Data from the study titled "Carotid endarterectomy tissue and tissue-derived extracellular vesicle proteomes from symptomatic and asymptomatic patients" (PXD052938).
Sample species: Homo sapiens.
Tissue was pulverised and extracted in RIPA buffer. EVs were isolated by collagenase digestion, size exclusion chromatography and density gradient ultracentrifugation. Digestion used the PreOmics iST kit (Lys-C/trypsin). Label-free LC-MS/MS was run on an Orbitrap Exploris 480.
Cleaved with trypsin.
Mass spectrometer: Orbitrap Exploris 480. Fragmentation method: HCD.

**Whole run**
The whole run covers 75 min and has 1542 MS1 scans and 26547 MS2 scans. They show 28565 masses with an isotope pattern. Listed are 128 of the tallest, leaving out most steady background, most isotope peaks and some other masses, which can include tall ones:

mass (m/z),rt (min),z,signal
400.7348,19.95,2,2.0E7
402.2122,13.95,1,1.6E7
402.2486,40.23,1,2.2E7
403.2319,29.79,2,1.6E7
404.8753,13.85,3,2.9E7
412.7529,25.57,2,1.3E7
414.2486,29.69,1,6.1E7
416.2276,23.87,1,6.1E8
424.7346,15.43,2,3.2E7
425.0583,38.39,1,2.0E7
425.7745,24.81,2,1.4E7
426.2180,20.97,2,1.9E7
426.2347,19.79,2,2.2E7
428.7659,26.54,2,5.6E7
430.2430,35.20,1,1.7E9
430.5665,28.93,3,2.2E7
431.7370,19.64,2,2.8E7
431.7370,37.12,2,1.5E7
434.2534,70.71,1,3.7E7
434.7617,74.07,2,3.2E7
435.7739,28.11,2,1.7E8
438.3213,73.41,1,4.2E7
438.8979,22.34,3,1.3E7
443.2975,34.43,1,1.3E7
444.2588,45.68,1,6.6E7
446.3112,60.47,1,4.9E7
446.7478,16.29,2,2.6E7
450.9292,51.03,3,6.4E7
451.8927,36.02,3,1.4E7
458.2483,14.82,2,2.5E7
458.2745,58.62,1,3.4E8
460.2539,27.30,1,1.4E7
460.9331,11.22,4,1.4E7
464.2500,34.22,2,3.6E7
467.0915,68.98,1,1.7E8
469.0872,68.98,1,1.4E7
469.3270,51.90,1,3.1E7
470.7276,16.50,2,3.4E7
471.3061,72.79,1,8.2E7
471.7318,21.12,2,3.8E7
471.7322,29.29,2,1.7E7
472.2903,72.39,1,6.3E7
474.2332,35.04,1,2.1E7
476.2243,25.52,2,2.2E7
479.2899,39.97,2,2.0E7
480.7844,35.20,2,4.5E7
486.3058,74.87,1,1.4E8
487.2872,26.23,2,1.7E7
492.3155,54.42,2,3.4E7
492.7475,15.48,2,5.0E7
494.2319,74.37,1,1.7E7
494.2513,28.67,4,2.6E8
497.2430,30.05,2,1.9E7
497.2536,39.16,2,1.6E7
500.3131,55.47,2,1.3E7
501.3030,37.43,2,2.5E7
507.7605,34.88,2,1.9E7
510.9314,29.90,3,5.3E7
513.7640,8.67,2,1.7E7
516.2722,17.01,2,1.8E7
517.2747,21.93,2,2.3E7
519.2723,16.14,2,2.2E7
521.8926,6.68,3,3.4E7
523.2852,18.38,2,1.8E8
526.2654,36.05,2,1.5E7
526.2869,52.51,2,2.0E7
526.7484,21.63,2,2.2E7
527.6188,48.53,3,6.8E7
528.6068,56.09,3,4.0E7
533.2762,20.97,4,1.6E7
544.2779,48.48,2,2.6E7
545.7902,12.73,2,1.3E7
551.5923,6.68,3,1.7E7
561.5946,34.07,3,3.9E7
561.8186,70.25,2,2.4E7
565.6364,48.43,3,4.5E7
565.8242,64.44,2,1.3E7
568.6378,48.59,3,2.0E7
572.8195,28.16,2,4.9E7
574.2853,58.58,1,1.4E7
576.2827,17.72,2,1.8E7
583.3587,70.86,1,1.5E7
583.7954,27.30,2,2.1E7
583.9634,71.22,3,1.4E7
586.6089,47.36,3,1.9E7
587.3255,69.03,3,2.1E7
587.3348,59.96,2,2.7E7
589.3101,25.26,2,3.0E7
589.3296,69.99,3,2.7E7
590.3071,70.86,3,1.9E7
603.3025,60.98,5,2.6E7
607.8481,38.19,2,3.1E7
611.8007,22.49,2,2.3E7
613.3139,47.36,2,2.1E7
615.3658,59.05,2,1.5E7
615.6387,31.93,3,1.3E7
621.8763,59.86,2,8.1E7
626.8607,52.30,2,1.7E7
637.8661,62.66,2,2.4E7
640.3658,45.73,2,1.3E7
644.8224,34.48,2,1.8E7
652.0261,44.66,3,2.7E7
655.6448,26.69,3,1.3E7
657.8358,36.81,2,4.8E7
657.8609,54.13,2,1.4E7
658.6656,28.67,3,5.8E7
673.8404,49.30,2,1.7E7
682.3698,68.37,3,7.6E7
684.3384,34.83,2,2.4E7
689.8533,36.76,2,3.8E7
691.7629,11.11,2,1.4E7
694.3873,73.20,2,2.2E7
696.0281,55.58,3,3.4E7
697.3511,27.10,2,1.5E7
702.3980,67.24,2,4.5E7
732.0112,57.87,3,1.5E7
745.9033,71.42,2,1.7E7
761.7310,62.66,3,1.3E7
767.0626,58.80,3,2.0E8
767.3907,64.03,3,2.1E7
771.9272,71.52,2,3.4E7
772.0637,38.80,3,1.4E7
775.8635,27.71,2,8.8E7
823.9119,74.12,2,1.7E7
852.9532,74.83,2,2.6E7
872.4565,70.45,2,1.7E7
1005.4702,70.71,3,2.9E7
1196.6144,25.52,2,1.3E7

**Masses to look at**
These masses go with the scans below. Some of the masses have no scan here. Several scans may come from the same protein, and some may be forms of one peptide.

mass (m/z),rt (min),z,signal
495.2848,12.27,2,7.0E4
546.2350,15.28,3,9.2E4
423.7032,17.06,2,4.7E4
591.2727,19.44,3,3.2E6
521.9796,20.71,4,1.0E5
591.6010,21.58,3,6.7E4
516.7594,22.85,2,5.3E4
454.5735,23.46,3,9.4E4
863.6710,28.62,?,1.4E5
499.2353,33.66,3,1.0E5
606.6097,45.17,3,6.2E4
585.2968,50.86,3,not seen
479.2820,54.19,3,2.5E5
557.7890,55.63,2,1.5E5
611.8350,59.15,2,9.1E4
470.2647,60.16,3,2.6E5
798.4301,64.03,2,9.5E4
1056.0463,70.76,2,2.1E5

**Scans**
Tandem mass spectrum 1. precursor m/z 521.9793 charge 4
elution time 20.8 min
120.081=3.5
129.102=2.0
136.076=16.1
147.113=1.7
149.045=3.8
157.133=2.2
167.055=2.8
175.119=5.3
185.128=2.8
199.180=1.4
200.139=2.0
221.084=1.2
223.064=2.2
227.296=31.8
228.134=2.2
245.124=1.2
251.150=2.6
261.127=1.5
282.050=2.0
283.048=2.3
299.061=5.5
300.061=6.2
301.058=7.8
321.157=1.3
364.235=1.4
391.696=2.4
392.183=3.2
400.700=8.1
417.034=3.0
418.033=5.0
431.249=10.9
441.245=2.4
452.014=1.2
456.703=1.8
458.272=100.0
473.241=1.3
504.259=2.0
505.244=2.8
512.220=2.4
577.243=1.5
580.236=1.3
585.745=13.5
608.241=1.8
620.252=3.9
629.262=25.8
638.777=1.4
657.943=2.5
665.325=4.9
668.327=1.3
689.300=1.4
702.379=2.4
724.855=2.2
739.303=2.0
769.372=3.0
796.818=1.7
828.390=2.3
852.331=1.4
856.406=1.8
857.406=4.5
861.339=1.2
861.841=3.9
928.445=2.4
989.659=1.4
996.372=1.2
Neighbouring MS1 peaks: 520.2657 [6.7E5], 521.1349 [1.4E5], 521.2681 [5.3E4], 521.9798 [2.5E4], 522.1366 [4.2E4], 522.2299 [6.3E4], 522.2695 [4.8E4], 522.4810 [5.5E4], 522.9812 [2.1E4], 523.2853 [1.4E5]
Peak assignments: 175.12 [y1+ +R]; 392.18 [y5++]; 456.70 [y6++ +E]; 585.75 [y8++ +EE]; 629.26 [y9++ +S]; 739.30 [y11++ +GY]; 796.82 [y12++ +D]; 861.34 [y13++ +E]; 620.25 [y14+++ +H]; 657.94 [y15+++ +I]; 364.24 [b3+ +IIH]; 665.33 [b6+ +EDG]; 828.39 [b7+ +Y]; 321.16 [y2-NH3+]; 512.22 [y7-H2O++]; 852.33 [y13-H2O++]; 199.18 [a2+]; 136.08 [imm(Y)]
Leading candidate: IIHEDGYSEEEC(+57.02)RQ(+0.98)YR
Probability: 0.98
From: Guanine nucleotide-binding protein G(i) subunit alpha-2 (GNAI2, P04899)

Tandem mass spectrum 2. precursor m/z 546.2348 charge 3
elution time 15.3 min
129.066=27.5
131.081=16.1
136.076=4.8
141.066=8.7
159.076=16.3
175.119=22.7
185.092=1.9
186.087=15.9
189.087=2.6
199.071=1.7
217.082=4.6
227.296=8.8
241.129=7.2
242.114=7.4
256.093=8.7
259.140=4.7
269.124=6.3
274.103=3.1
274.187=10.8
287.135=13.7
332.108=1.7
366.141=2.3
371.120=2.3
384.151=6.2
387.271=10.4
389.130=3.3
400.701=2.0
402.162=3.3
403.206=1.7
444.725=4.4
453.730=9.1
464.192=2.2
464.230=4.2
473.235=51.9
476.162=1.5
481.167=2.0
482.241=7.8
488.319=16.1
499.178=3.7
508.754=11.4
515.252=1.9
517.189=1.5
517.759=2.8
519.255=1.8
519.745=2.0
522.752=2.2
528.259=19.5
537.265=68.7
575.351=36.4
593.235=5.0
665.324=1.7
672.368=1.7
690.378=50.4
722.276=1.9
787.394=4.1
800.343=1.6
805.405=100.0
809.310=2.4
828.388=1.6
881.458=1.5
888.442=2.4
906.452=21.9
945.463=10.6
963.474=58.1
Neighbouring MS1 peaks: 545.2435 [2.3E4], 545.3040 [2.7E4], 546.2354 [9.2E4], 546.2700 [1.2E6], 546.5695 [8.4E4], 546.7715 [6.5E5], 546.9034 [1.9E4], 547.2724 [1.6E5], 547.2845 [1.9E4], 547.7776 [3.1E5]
Against scan 1, this peptide measures about 448.21 Da lighter. Recurring here: scan 1's b6+, b7+ and y1+.
Peak assignments: 175.12 [y1+ +R]; 464.19 [y3+ +EC(+57.02)]; 593.24 [y4+ +E]; 722.28 [y5+ +E]; 809.31 [y6+ +S]; 665.32 [b6+]; 828.39 [b7+ +Y]; 136.08 [imm(Y)]
Leading candidate: IIHEDGYSEEEC(+57.02)R
Probability: 0.90
From: Guanine nucleotide-binding protein G(i) subunit alpha-2 (GNAI2, P04899)
Probably mixed in: GAGTDDSTLVR, charge 2, m/z 546.27; its peaks: 129.07 [b2+]; 186.09 [b3+]; 274.19 [y2+]; 287.14 [b4+]; 387.27 [y3+]; 402.16 [b5+]; 488.32 [y4+]; 517.19 [b6+]; 575.35 [y5+]; 690.38 [y6+]; 805.41 [y7+]; 906.45 [y8+]; 963.47 [y9+]

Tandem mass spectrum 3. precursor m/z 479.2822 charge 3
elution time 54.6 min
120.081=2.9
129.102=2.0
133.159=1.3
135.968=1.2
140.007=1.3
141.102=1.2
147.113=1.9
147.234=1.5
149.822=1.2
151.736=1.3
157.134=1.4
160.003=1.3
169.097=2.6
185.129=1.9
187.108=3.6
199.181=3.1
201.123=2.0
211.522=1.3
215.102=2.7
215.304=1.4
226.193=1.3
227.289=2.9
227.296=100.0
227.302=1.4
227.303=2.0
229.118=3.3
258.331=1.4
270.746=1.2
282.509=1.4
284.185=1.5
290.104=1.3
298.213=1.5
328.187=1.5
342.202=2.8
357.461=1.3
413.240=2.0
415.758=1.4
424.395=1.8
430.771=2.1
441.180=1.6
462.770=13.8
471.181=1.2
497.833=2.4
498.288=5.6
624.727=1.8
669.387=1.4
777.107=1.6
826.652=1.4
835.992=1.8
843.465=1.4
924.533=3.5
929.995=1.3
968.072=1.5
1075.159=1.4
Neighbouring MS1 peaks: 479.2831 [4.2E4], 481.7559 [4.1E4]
Peak assignments: 147.11 [y1+ +K]; 284.19 [y5++]; 924.53 [y8+ +PM(+15.99)I]; 462.77 [y8++]; 498.29 [y9++ +A]; 215.10 [b2+ +VD]; 328.19 [b3+ +L]; 129.10 [y1-H2O+]; 430.77 [y8-CH4SO++]; 187.11 [a2+]
Leading candidate: VDLLAPM(+15.99)IIHGIK
Probability: 0.99
From: Coagulation factor VIII (F8, P00451)

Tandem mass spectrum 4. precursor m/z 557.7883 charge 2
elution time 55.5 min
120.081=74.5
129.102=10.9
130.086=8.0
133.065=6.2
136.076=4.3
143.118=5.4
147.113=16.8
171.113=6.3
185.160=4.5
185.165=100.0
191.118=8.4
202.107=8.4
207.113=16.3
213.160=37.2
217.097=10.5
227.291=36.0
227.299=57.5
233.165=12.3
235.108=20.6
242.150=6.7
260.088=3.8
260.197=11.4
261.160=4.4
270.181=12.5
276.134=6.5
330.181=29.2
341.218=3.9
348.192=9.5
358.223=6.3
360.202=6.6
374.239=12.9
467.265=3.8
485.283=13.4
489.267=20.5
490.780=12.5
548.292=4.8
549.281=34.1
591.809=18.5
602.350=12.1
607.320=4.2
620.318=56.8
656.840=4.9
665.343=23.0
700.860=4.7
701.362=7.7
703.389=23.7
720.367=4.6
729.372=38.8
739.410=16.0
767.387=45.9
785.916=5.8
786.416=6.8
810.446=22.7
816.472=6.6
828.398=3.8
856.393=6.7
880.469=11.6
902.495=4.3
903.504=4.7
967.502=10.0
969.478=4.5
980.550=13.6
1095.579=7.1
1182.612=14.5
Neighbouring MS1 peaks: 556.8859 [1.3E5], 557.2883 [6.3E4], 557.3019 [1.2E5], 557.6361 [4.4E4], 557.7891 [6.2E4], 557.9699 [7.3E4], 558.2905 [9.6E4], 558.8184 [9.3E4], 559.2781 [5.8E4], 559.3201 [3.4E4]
Peak assignments: 549.28 [y5+]; 620.32 [y6+ +A]; 767.39 [y7+ +F]; 880.47 [y8+ +L]; 967.50 [y9+ +S]; 235.11 [b2+ +FS]; 348.19 [b3+ +L]; 485.28 [y5-CH4SO+]; 703.39 [y7-CH4SO+]; 816.47 [y8-CH4SO+]; 903.50 [y9-CH4SO+]; 217.10 [b2-H2O+]; 330.18 [b3-H2O+]; 548.29 [b5-H2O+]; 207.11 [a2+]; 276.13 [int. FAG]; 120.08 [imm(F)]
Leading candidate: FSLFAGGM(+15.99)LR
Probability: 0.99
From: Transmembrane emp24 domain-containing protein 9 (TMED9, Q9BVK6)

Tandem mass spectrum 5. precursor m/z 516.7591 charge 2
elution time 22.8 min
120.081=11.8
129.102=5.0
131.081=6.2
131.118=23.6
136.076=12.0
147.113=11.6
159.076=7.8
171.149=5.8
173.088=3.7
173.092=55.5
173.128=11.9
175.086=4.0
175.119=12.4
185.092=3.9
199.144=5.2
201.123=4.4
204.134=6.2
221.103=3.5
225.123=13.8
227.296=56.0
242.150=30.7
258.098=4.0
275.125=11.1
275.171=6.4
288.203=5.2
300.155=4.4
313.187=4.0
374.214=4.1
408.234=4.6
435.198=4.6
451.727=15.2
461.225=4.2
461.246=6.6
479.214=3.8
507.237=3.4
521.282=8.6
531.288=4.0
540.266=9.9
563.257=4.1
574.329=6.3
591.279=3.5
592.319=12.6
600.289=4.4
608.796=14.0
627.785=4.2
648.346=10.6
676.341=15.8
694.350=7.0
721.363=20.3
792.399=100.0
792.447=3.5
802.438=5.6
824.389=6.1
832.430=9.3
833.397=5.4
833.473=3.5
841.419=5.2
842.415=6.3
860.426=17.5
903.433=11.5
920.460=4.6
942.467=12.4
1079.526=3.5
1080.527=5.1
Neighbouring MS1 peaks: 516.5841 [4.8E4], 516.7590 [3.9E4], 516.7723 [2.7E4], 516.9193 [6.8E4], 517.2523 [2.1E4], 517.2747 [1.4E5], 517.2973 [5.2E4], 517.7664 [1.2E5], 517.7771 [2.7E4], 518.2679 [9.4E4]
Peak assignments: 173.09 [y2+ +PG]; 435.20 [b3+ +YRD]; 563.26 [b4+ +Q]; 676.34 [b5+ +I]; 860.43 [b7+ +PS]; 842.42 [b7-H2O+]; 648.35 [a5+]; 832.43 [a7+]; 136.08 [imm(Y)]
Leading candidate: YRDQIPSPG
Probability: 0.95
From: Sodium/potassium-transporting ATPase subunit beta-3 (ATP1B3, P54709)

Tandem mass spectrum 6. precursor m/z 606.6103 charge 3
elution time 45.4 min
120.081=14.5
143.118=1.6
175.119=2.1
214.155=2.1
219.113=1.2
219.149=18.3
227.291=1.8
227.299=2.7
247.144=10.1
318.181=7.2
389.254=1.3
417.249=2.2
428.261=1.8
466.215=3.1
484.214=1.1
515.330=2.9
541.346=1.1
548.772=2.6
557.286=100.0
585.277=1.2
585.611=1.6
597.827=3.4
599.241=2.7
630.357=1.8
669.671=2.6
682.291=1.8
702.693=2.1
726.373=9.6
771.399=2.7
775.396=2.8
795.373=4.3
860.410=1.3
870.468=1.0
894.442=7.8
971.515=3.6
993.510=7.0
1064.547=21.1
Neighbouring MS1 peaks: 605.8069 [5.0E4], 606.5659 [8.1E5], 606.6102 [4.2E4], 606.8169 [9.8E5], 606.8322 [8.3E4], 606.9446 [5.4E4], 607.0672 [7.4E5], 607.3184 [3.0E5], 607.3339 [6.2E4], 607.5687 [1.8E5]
Peak assignments: 389.25 [y3-H2O+]; 585.28 [precursor-CH4SO+++]; 120.08 [imm(F)]; 585.61 [precursor-CH4SO+++ isotope]
Leading candidate: M(+15.99)FDSSNYHGQDLLFK
Probability: 0.60
From: Melanotransferrin (MELTF, P08582), if the peptide is right

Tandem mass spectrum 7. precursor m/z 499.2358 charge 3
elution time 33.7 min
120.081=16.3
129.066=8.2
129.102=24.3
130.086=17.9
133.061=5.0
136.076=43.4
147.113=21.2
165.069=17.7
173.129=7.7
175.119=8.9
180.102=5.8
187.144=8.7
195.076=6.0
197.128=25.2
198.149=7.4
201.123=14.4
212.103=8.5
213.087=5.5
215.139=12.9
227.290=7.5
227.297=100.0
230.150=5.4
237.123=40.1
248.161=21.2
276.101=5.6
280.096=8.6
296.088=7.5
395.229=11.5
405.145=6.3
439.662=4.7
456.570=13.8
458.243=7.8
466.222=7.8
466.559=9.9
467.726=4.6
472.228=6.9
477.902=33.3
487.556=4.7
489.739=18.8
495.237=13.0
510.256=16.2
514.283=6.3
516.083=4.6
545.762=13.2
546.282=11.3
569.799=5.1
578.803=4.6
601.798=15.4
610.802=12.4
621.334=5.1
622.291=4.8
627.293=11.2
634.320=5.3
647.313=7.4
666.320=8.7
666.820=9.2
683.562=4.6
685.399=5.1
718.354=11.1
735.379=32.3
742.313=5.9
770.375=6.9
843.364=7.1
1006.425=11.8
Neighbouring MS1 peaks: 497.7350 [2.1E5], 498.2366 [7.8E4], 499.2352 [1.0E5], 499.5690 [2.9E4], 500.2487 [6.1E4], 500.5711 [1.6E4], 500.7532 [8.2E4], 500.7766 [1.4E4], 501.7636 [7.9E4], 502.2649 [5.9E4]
Peak assignments: 147.11 [y1+ +K]; 248.16 [y2+ +T]; 395.23 [y3+ +F]; 510.26 [y4+ +D]; 647.31 [y5+ +H]; 718.35 [y6+ +A]; 489.74 [y8++ +LM(+15.99)]; 546.28 [y9++ +L]; 610.80 [y10++ +E]; 276.10 [b2+ +M(+15.99)Q]; 405.15 [b3+ +E]; 129.10 [y1-H2O+]; 130.09 [y1-NH3+]; 230.15 [y2-H2O+]; 514.28 [y9-CH4SO++]; 578.80 [y10-CH4SO++]; 601.80 [y10-H2O++]; 666.32 [y11-NH3++]; 212.10 [b2-CH4SO+]; 477.90 [precursor-CH4SO+++]; 120.08 [imm(F)]; 666.82 [y11-NH3++ isotope]
Leading candidate: M(+15.99)QELLM(+15.99)AHDFTK
Probability: 0.99
From: EH domain-containing protein 2 (EHD2, Q9NZN4)

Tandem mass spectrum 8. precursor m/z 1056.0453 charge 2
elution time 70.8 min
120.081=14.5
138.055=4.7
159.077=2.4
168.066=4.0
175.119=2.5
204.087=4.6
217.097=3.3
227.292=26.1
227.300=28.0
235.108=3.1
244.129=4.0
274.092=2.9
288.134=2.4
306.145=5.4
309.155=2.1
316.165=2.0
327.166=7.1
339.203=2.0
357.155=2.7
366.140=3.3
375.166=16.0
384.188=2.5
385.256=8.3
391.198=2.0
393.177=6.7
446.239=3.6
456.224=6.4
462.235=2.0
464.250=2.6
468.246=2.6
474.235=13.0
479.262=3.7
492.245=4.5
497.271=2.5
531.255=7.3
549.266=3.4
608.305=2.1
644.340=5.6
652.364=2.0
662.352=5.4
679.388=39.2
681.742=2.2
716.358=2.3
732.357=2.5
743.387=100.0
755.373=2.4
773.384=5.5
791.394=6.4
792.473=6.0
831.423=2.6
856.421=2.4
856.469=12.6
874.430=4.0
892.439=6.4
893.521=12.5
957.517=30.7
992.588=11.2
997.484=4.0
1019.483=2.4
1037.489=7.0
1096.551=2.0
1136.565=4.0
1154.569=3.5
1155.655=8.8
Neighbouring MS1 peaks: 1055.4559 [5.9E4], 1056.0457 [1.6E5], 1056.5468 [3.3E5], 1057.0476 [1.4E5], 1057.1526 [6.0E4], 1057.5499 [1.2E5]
Peak assignments: 175.12 [y1+ +R]; 385.26 [y3+ +PI]; 743.39 [y6+ +PNM(+15.99)]; 856.47 [y7+ +I]; 957.52 [y8+ +T]; 159.08 [b2+ +SA]; 306.15 [b3+ +F]; 393.18 [b4+ +S]; 492.25 [b5+ +V]; 549.27 [b6+ +G]; 662.35 [b7+ +L]; 791.39 [b8+ +E]; 892.44 [b9+ +T]; 1154.57 [b11+ +YV]; 679.39 [y6-CH4SO+]; 792.47 [y7-CH4SO+]; 893.52 [y8-CH4SO+]; 992.59 [y9-CH4SO+]; 1155.66 [y10-CH4SO+]; 288.13 [b3-H2O+]; 375.17 [b4-H2O+]; 474.24 [b5-H2O+]; 531.26 [b6-H2O+]; 644.34 [b7-H2O+]; 773.38 [b8-H2O+]; 874.43 [b9-H2O+]; 1037.49 [b10-H2O+]; 1136.57 [b11-H2O+]; 464.25 [a5+]; 217.10 [int. FS-H2O]; 235.11 [int. FS]; 244.13 [int. SVG]; 391.20 [int. FSVG]; 120.08 [imm(F)]
Leading candidate: SAFSVGLETYVTIPNM(+15.99)PIR
Probability: 0.99
From: Adiponectin (ADIPOQ, Q15848)

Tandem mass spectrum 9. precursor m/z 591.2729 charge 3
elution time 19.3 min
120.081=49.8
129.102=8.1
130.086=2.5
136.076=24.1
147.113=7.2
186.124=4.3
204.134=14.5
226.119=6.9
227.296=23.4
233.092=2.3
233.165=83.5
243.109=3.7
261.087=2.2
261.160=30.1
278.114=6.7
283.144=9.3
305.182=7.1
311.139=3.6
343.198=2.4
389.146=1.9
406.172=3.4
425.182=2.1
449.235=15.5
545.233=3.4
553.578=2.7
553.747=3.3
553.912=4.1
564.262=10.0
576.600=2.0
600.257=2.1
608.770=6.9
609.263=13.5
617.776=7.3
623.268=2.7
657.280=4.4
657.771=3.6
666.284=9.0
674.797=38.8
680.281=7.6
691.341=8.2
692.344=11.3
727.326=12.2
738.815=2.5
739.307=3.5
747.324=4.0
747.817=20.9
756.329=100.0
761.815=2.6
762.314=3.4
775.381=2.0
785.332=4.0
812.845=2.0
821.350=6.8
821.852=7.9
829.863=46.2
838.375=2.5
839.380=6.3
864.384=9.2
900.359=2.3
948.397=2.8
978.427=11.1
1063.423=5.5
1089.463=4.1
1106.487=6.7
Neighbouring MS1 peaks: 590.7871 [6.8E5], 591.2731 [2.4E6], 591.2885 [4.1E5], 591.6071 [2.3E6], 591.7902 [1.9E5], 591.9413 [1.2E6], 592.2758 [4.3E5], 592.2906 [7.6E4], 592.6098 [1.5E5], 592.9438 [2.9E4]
Peak assignments: 147.11 [y1+ +K]; 204.13 [y2+ +G]; 305.18 [y3+ +T]; 449.24 [y5+ +GS]; 564.26 [y6+ +D]; 727.33 [y7+ +Y]; 864.38 [y8+ +H]; 978.43 [y9+ +N]; 1106.49 [y10+ +Q]; 553.75 [y10++]; 617.78 [y11++ +Q]; 674.80 [y12++ +N]; 756.33 [y13++ +Y]; 829.86 [y14++ +F]; 553.58 [y14+++]; 261.16 [b2+ +IF]; 129.10 [y1-H2O+]; 130.09 [y1-NH3+]; 186.12 [y2-H2O+]; 1089.46 [y10-NH3+]; 545.23 [y10-NH3++]; 608.77 [y11-H2O++]; 609.26 [y11-NH3++]; 666.28 [y12-NH3++]; 747.32 [y13-H2O++]; 747.82 [y13-NH3++]; 821.35 [y14-NH3++]; 233.17 [a2+]; 243.11 [int. NQ]; 278.11 [int. YN]; 283.14 [int. FY-CO]; 311.14 [int. FY]; 406.17 [int. YNQ]; 425.18 [int. FYN]; 120.08 [imm(F)]; 136.08 [imm(Y)]; 553.91 [y14+++ isotope]; 821.85 [y14-NH3++ isotope]
Leading candidate: IFYNQQNHYDGSTGK
Probability: 0.99
From: Adiponectin (ADIPOQ, Q15848)

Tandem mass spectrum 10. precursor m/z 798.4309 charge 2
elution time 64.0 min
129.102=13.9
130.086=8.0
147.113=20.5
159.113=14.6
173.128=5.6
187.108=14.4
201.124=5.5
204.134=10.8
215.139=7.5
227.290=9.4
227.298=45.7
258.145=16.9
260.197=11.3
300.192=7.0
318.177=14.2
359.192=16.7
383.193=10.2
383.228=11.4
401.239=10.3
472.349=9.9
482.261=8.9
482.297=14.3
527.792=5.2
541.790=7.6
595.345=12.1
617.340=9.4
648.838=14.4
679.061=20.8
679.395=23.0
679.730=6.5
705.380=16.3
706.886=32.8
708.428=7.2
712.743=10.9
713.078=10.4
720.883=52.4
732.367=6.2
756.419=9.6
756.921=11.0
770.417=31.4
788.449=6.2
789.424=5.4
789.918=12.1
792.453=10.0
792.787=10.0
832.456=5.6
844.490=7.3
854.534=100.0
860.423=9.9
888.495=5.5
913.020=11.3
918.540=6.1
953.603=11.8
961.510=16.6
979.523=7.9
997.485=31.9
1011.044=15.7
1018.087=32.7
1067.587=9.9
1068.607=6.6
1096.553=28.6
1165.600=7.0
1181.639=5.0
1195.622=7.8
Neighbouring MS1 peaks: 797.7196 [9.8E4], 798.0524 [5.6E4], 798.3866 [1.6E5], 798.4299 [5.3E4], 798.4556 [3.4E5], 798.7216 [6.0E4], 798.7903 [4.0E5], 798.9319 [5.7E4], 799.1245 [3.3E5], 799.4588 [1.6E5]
Peak assignments: 147.11 [y1+ +K]; 204.13 [y2+ +G]; 318.18 [y3+ +N]; 617.34 [y5+ +WL]; 732.37 [y6+ +D]; 860.42 [y7+ +Q]; 997.49 [y8+ +H]; 1096.55 [y9+ +V]; 1195.62 [y10+ +V]; 648.84 [y11++ +T]; 705.38 [y12++ +L]; 187.11 [b2+ +SV]; 300.19 [b3+ +L]; 401.24 [b4+ +T]; 979.52 [b9+]; 1165.60 [b10+ +W]; 129.10 [y1-H2O+]; 130.09 [y1-NH3+]; 383.23 [b4-H2O+]; 482.30 [b5-H2O+]; 961.51 [b9-H2O+]; 159.11 [a2+]; 789.42 [precursor-H2O++]; 789.92 [precursor-NH3++]
Leading candidate: SVLTVVHQDWLNGK
Probability: 0.99
From: Immunoglobulin heavy constant gamma 2 (IGHG2, P01859)

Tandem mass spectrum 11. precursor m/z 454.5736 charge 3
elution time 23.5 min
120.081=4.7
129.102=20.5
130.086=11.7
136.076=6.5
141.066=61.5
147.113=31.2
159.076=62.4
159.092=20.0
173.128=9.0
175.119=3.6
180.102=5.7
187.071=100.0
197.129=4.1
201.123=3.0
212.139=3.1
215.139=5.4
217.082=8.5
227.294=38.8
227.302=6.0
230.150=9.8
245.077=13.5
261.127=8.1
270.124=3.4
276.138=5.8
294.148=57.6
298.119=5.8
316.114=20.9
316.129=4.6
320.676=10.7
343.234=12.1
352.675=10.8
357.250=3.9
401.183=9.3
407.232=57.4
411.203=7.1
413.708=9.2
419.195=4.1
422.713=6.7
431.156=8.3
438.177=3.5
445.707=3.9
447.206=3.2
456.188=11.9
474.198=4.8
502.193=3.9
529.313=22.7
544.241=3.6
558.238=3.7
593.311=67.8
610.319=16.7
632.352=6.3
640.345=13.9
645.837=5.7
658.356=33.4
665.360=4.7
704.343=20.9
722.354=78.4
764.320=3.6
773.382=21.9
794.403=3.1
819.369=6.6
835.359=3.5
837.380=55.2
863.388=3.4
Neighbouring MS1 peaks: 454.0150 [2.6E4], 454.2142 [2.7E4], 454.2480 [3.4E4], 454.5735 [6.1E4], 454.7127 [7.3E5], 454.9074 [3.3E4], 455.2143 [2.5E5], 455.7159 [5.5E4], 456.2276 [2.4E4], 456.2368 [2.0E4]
Peak assignments: 147.11 [y1+ +K]; 357.25 [y3+ +PL]; 610.32 [y10++]; 645.84 [y11++ +A]; 419.20 [b4+]; 704.34 [b6+ +RE]; 352.68 [b6++]; 129.10 [y1-H2O+]; 130.09 [y1-NH3+]; 401.18 [b4-H2O+]; 120.08 [imm(F)]
Leading candidate: AAFERESDVPLK
Probability: 0.90
From: Myeloid-derived growth factor (MYDGF, Q969H8)
Probably mixed in: ADEWLM(+15.99)K, charge 2, m/z 454.71; its peaks: 187.07 [b2+]; 294.15 [y2+]; 316.11 [b3+]; 407.23 [y3+]; 502.19 [b4+]; 593.31 [y4+]; 722.35 [y5+]; 837.38 [y6+]

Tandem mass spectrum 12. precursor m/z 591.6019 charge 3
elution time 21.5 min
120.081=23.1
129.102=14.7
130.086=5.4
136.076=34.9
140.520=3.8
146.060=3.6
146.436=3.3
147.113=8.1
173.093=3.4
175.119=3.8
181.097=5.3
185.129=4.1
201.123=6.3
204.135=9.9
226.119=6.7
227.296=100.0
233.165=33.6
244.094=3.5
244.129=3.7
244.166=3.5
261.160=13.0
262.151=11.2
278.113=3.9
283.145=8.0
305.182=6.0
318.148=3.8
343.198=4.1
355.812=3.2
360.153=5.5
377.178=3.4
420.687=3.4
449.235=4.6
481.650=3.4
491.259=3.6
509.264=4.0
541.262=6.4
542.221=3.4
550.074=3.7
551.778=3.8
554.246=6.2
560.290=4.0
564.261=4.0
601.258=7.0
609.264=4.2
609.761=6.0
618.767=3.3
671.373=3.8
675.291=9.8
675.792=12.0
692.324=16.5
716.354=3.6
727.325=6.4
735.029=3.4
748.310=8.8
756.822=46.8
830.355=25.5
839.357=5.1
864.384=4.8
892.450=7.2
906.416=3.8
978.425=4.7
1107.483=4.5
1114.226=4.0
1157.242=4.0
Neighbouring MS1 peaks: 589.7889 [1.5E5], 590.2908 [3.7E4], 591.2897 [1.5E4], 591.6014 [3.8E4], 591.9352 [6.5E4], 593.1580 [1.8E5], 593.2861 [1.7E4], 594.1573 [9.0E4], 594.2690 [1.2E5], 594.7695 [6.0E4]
Relative to scan 9, this peptide measures about 0.99 Da heavier. The peaks in common include scan 9's y1+, y2+, y3+, y5+, y6+, y7+, y8+ and y9+. Moved by the same mass, divided by the ion's charge: scan 9's y12++ to 675.29, y13++ to 756.82, y14++ to 830.36.
Peak assignments: 147.11 [y1+ +K]; 204.14 [y2+ +G]; 305.18 [y3+ +T]; 449.24 [y5+ +GS]; 564.26 [y6+ +D]; 727.33 [y7+ +Y]; 864.38 [y8+ +H]; 978.43 [y9+ +N]; 675.29 [y12++ +NQQ(+0.98)]; 756.82 [y13++ +Y]; 830.36 [y14++ +F]; 261.16 [b2+ +IF]; 129.10 [y1-H2O+]; 130.09 [y1-NH3+]; 609.26 [y11-H2O++]; 609.76 [y11-NH3++]; 748.31 [y13-NH3++]; 233.17 [a2+]; 244.09 [int. Q(+0.98)N]; 278.11 [int. YN]; 120.08 [imm(F)]; 136.08 [imm(Y)]; 675.79 [y12++ isotope]
Leading candidate: IFYNQQ(+0.98)NHYDGSTGK
Probability: 0.65
Lower-ranked matches: IFYN(+0.98)QQNHYDGSTGK, probability 0.15; IFYNQQN(+0.98)HYDGSTGK, probability 0.10; IFYNQ(+0.98)QNHYDGSTGK, probability 0.05
Positional isomers that this scan does not fully resolve.
From: Adiponectin (ADIPOQ, Q15848)

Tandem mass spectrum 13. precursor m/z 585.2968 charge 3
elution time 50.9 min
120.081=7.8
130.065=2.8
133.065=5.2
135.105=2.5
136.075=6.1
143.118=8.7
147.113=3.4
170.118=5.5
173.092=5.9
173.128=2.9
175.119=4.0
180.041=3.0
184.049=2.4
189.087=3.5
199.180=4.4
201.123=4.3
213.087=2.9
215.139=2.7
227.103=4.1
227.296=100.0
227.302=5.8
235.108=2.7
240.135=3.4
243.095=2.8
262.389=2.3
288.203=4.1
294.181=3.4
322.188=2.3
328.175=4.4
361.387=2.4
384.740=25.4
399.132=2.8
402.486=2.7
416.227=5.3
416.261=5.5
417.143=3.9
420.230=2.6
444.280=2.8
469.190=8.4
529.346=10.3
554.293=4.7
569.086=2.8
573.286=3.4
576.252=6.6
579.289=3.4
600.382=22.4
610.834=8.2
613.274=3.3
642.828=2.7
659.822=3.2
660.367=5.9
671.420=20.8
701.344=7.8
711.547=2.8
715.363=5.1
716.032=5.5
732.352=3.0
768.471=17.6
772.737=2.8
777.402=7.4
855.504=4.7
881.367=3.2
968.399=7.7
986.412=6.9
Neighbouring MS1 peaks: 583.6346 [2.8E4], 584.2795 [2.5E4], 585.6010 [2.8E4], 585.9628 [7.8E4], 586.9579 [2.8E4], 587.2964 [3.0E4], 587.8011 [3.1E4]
Peak assignments: 175.12 [y1+ +R]; 288.20 [y2+ +L]; 416.26 [y3+ +Q]; 529.35 [y4+ +L]; 600.38 [y5+ +A]; 671.42 [y6+ +A]; 768.47 [y7+ +P]; 384.74 [y7++]; 855.50 [y8+ +S]; 554.29 [y10++ +TE(+21.98)]; 610.83 [y11++ +I]; 660.37 [y12++ +V]; 777.40 [y14++ +SM(+15.99)]; 986.41 [b9+]; 417.14 [b4-H2O+]; 881.37 [b8-H2O+]; 968.40 [b9-H2O+]; 173.09 [a2+]; 579.29 [precursor-H2O+++]; 240.14 [int. PAA]
Leading candidate: EASM(+15.99)VITESPAALQLR, carrying a sodium ion in place of a proton (+21.982 Da) at an undetermined site
Probability: 0.90
From: Stomatin (STOM, P27105)

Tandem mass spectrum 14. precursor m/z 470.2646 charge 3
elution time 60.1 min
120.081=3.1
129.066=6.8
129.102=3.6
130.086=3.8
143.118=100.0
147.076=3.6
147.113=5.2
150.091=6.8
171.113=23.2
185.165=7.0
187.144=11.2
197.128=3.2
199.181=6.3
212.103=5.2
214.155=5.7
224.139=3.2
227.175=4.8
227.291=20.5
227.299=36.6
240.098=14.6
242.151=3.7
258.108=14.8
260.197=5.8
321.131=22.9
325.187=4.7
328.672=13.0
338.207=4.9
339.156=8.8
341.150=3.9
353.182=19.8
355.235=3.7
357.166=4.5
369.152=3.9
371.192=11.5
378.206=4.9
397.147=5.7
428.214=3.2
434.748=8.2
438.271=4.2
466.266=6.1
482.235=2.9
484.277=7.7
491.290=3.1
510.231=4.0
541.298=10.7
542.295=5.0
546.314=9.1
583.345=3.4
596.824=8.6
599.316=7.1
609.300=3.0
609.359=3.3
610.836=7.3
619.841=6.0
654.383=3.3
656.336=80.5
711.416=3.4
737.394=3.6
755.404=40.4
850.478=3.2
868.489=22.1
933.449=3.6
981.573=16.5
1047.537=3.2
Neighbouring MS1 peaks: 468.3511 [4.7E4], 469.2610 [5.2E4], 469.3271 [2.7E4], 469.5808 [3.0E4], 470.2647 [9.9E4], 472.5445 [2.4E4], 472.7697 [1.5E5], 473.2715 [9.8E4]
Peak assignments: no assignments
Leading candidate: unassigned

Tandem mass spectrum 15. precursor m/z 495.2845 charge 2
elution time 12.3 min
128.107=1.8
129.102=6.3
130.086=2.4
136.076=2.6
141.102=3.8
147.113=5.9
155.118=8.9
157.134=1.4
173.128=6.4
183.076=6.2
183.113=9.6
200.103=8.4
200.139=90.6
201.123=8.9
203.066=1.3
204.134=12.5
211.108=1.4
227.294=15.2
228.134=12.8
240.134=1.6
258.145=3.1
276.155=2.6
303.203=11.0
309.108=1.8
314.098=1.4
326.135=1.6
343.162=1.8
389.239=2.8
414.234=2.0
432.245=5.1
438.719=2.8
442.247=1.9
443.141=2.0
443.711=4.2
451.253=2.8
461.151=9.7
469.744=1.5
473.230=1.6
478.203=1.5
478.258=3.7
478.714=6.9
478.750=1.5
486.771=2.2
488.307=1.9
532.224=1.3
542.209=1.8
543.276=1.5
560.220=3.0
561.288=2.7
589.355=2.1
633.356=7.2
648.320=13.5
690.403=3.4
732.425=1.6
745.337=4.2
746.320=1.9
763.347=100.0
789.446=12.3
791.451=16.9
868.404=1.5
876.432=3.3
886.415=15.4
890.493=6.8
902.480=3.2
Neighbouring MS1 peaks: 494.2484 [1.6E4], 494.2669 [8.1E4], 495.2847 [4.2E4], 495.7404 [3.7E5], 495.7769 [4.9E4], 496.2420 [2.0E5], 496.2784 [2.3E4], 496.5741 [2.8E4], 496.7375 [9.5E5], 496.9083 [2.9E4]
Peak assignments: 147.11 [y1+ +K]; 303.20 [y3+ +GV]; 633.36 [y6+ +TTQ]; 732.43 [y7+ +V]; 789.45 [y8+ +G]; 890.49 [y9+ +T]; 201.12 [b2+ +VT]; 258.15 [b3+ +G]; 129.10 [y1-H2O+]; 130.09 [y1-NH3+]; 414.23 [y4-NH3+]; 183.11 [b2-H2O+]; 240.13 [b3-H2O+]; 173.13 [a2+]; 486.77 [precursor-NH3++]
Leading candidate: VTGVTTQGVK
Probability: 0.99
From: Coagulation factor VIII (F8, P00451)
Probably mixed in: NIDSEEVGK, charge 2, m/z 495.74; its peaks: 204.13 [y2+]; 228.13 [b2+]; 343.16 [b3+]; 432.25 [y4+]; 561.29 [y5+]; 648.32 [y6+]; 763.35 [y7+]; 876.43 [y8+]

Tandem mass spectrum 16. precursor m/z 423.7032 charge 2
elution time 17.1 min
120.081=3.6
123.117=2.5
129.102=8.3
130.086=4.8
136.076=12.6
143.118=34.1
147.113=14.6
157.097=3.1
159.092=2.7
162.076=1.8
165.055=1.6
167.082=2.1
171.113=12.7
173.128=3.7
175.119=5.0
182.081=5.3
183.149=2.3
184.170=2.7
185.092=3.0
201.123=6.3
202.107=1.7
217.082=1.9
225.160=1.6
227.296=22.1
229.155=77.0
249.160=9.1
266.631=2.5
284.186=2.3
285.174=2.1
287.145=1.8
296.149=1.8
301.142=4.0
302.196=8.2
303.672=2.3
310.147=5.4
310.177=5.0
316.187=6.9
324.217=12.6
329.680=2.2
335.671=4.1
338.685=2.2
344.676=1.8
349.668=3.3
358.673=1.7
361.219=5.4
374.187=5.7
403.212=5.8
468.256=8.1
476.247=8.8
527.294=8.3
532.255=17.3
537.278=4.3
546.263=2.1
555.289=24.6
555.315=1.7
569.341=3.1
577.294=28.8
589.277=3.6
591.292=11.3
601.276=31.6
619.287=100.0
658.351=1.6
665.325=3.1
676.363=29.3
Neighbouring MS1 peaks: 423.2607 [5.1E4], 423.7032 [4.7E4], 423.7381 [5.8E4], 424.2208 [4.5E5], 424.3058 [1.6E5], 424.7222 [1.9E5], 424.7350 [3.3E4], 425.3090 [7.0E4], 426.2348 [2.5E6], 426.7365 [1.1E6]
Peak assignments: no assignments
Leading candidate: no peptide assigned

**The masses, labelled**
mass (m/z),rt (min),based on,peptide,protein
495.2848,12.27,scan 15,VTGVTTQGVK,F8
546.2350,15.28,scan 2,IIHEDGYSEEEC(+57.02)R,GNAI2
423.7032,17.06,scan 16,unlabelled,-
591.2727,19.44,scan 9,IFYNQQNHYDGSTGK,ADIPOQ
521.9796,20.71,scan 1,IIHEDGYSEEEC(+57.02)RQ(+0.98)YR,GNAI2
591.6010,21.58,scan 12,IFYNQQ(+0.98)NHYDGSTGK (site uncertain),ADIPOQ
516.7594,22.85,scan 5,YRDQIPSPG,ATP1B3
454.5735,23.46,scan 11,AAFERESDVPLK,MYDGF
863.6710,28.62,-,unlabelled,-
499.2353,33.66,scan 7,M(+15.99)QELLM(+15.99)AHDFTK,EHD2
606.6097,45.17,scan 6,M(+15.99)FDSSNYHGQDLLFK (uncertain),"MELTF, if the peptide is right"
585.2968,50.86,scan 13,"EASM(+15.99)VITESPAALQLR, carrying a sodium ion in place of a proton (+21.982 Da) at an undetermined site",STOM
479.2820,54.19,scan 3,VDLLAPM(+15.99)IIHGIK,F8
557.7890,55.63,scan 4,FSLFAGGM(+15.99)LR,TMED9
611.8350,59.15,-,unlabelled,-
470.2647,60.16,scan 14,unlabelled,-
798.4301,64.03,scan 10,SVLTVVHQDWLNGK,IGHG2
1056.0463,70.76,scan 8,SAFSVGLETYVTIPNM(+15.99)PIR,ADIPOQ

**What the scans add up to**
- Scans 1 and 2: 2 peptides of Guanine nucleotide-binding protein G(i) subunit alpha-2 (GNAI2, P04899). These scans cover residues 55-70 of its 355 residues.
- Scans 3 and 15: 2 peptides of Coagulation factor VIII (F8, P00451). These scans cover residues 2092-2104 and 2259-2268 of its 2351 residues.
- Scans 8, 9 and 12: 2 peptides of Adiponectin (ADIPOQ, Q15848). These scans cover residues 113-131 and 135-149 of its 244 residues.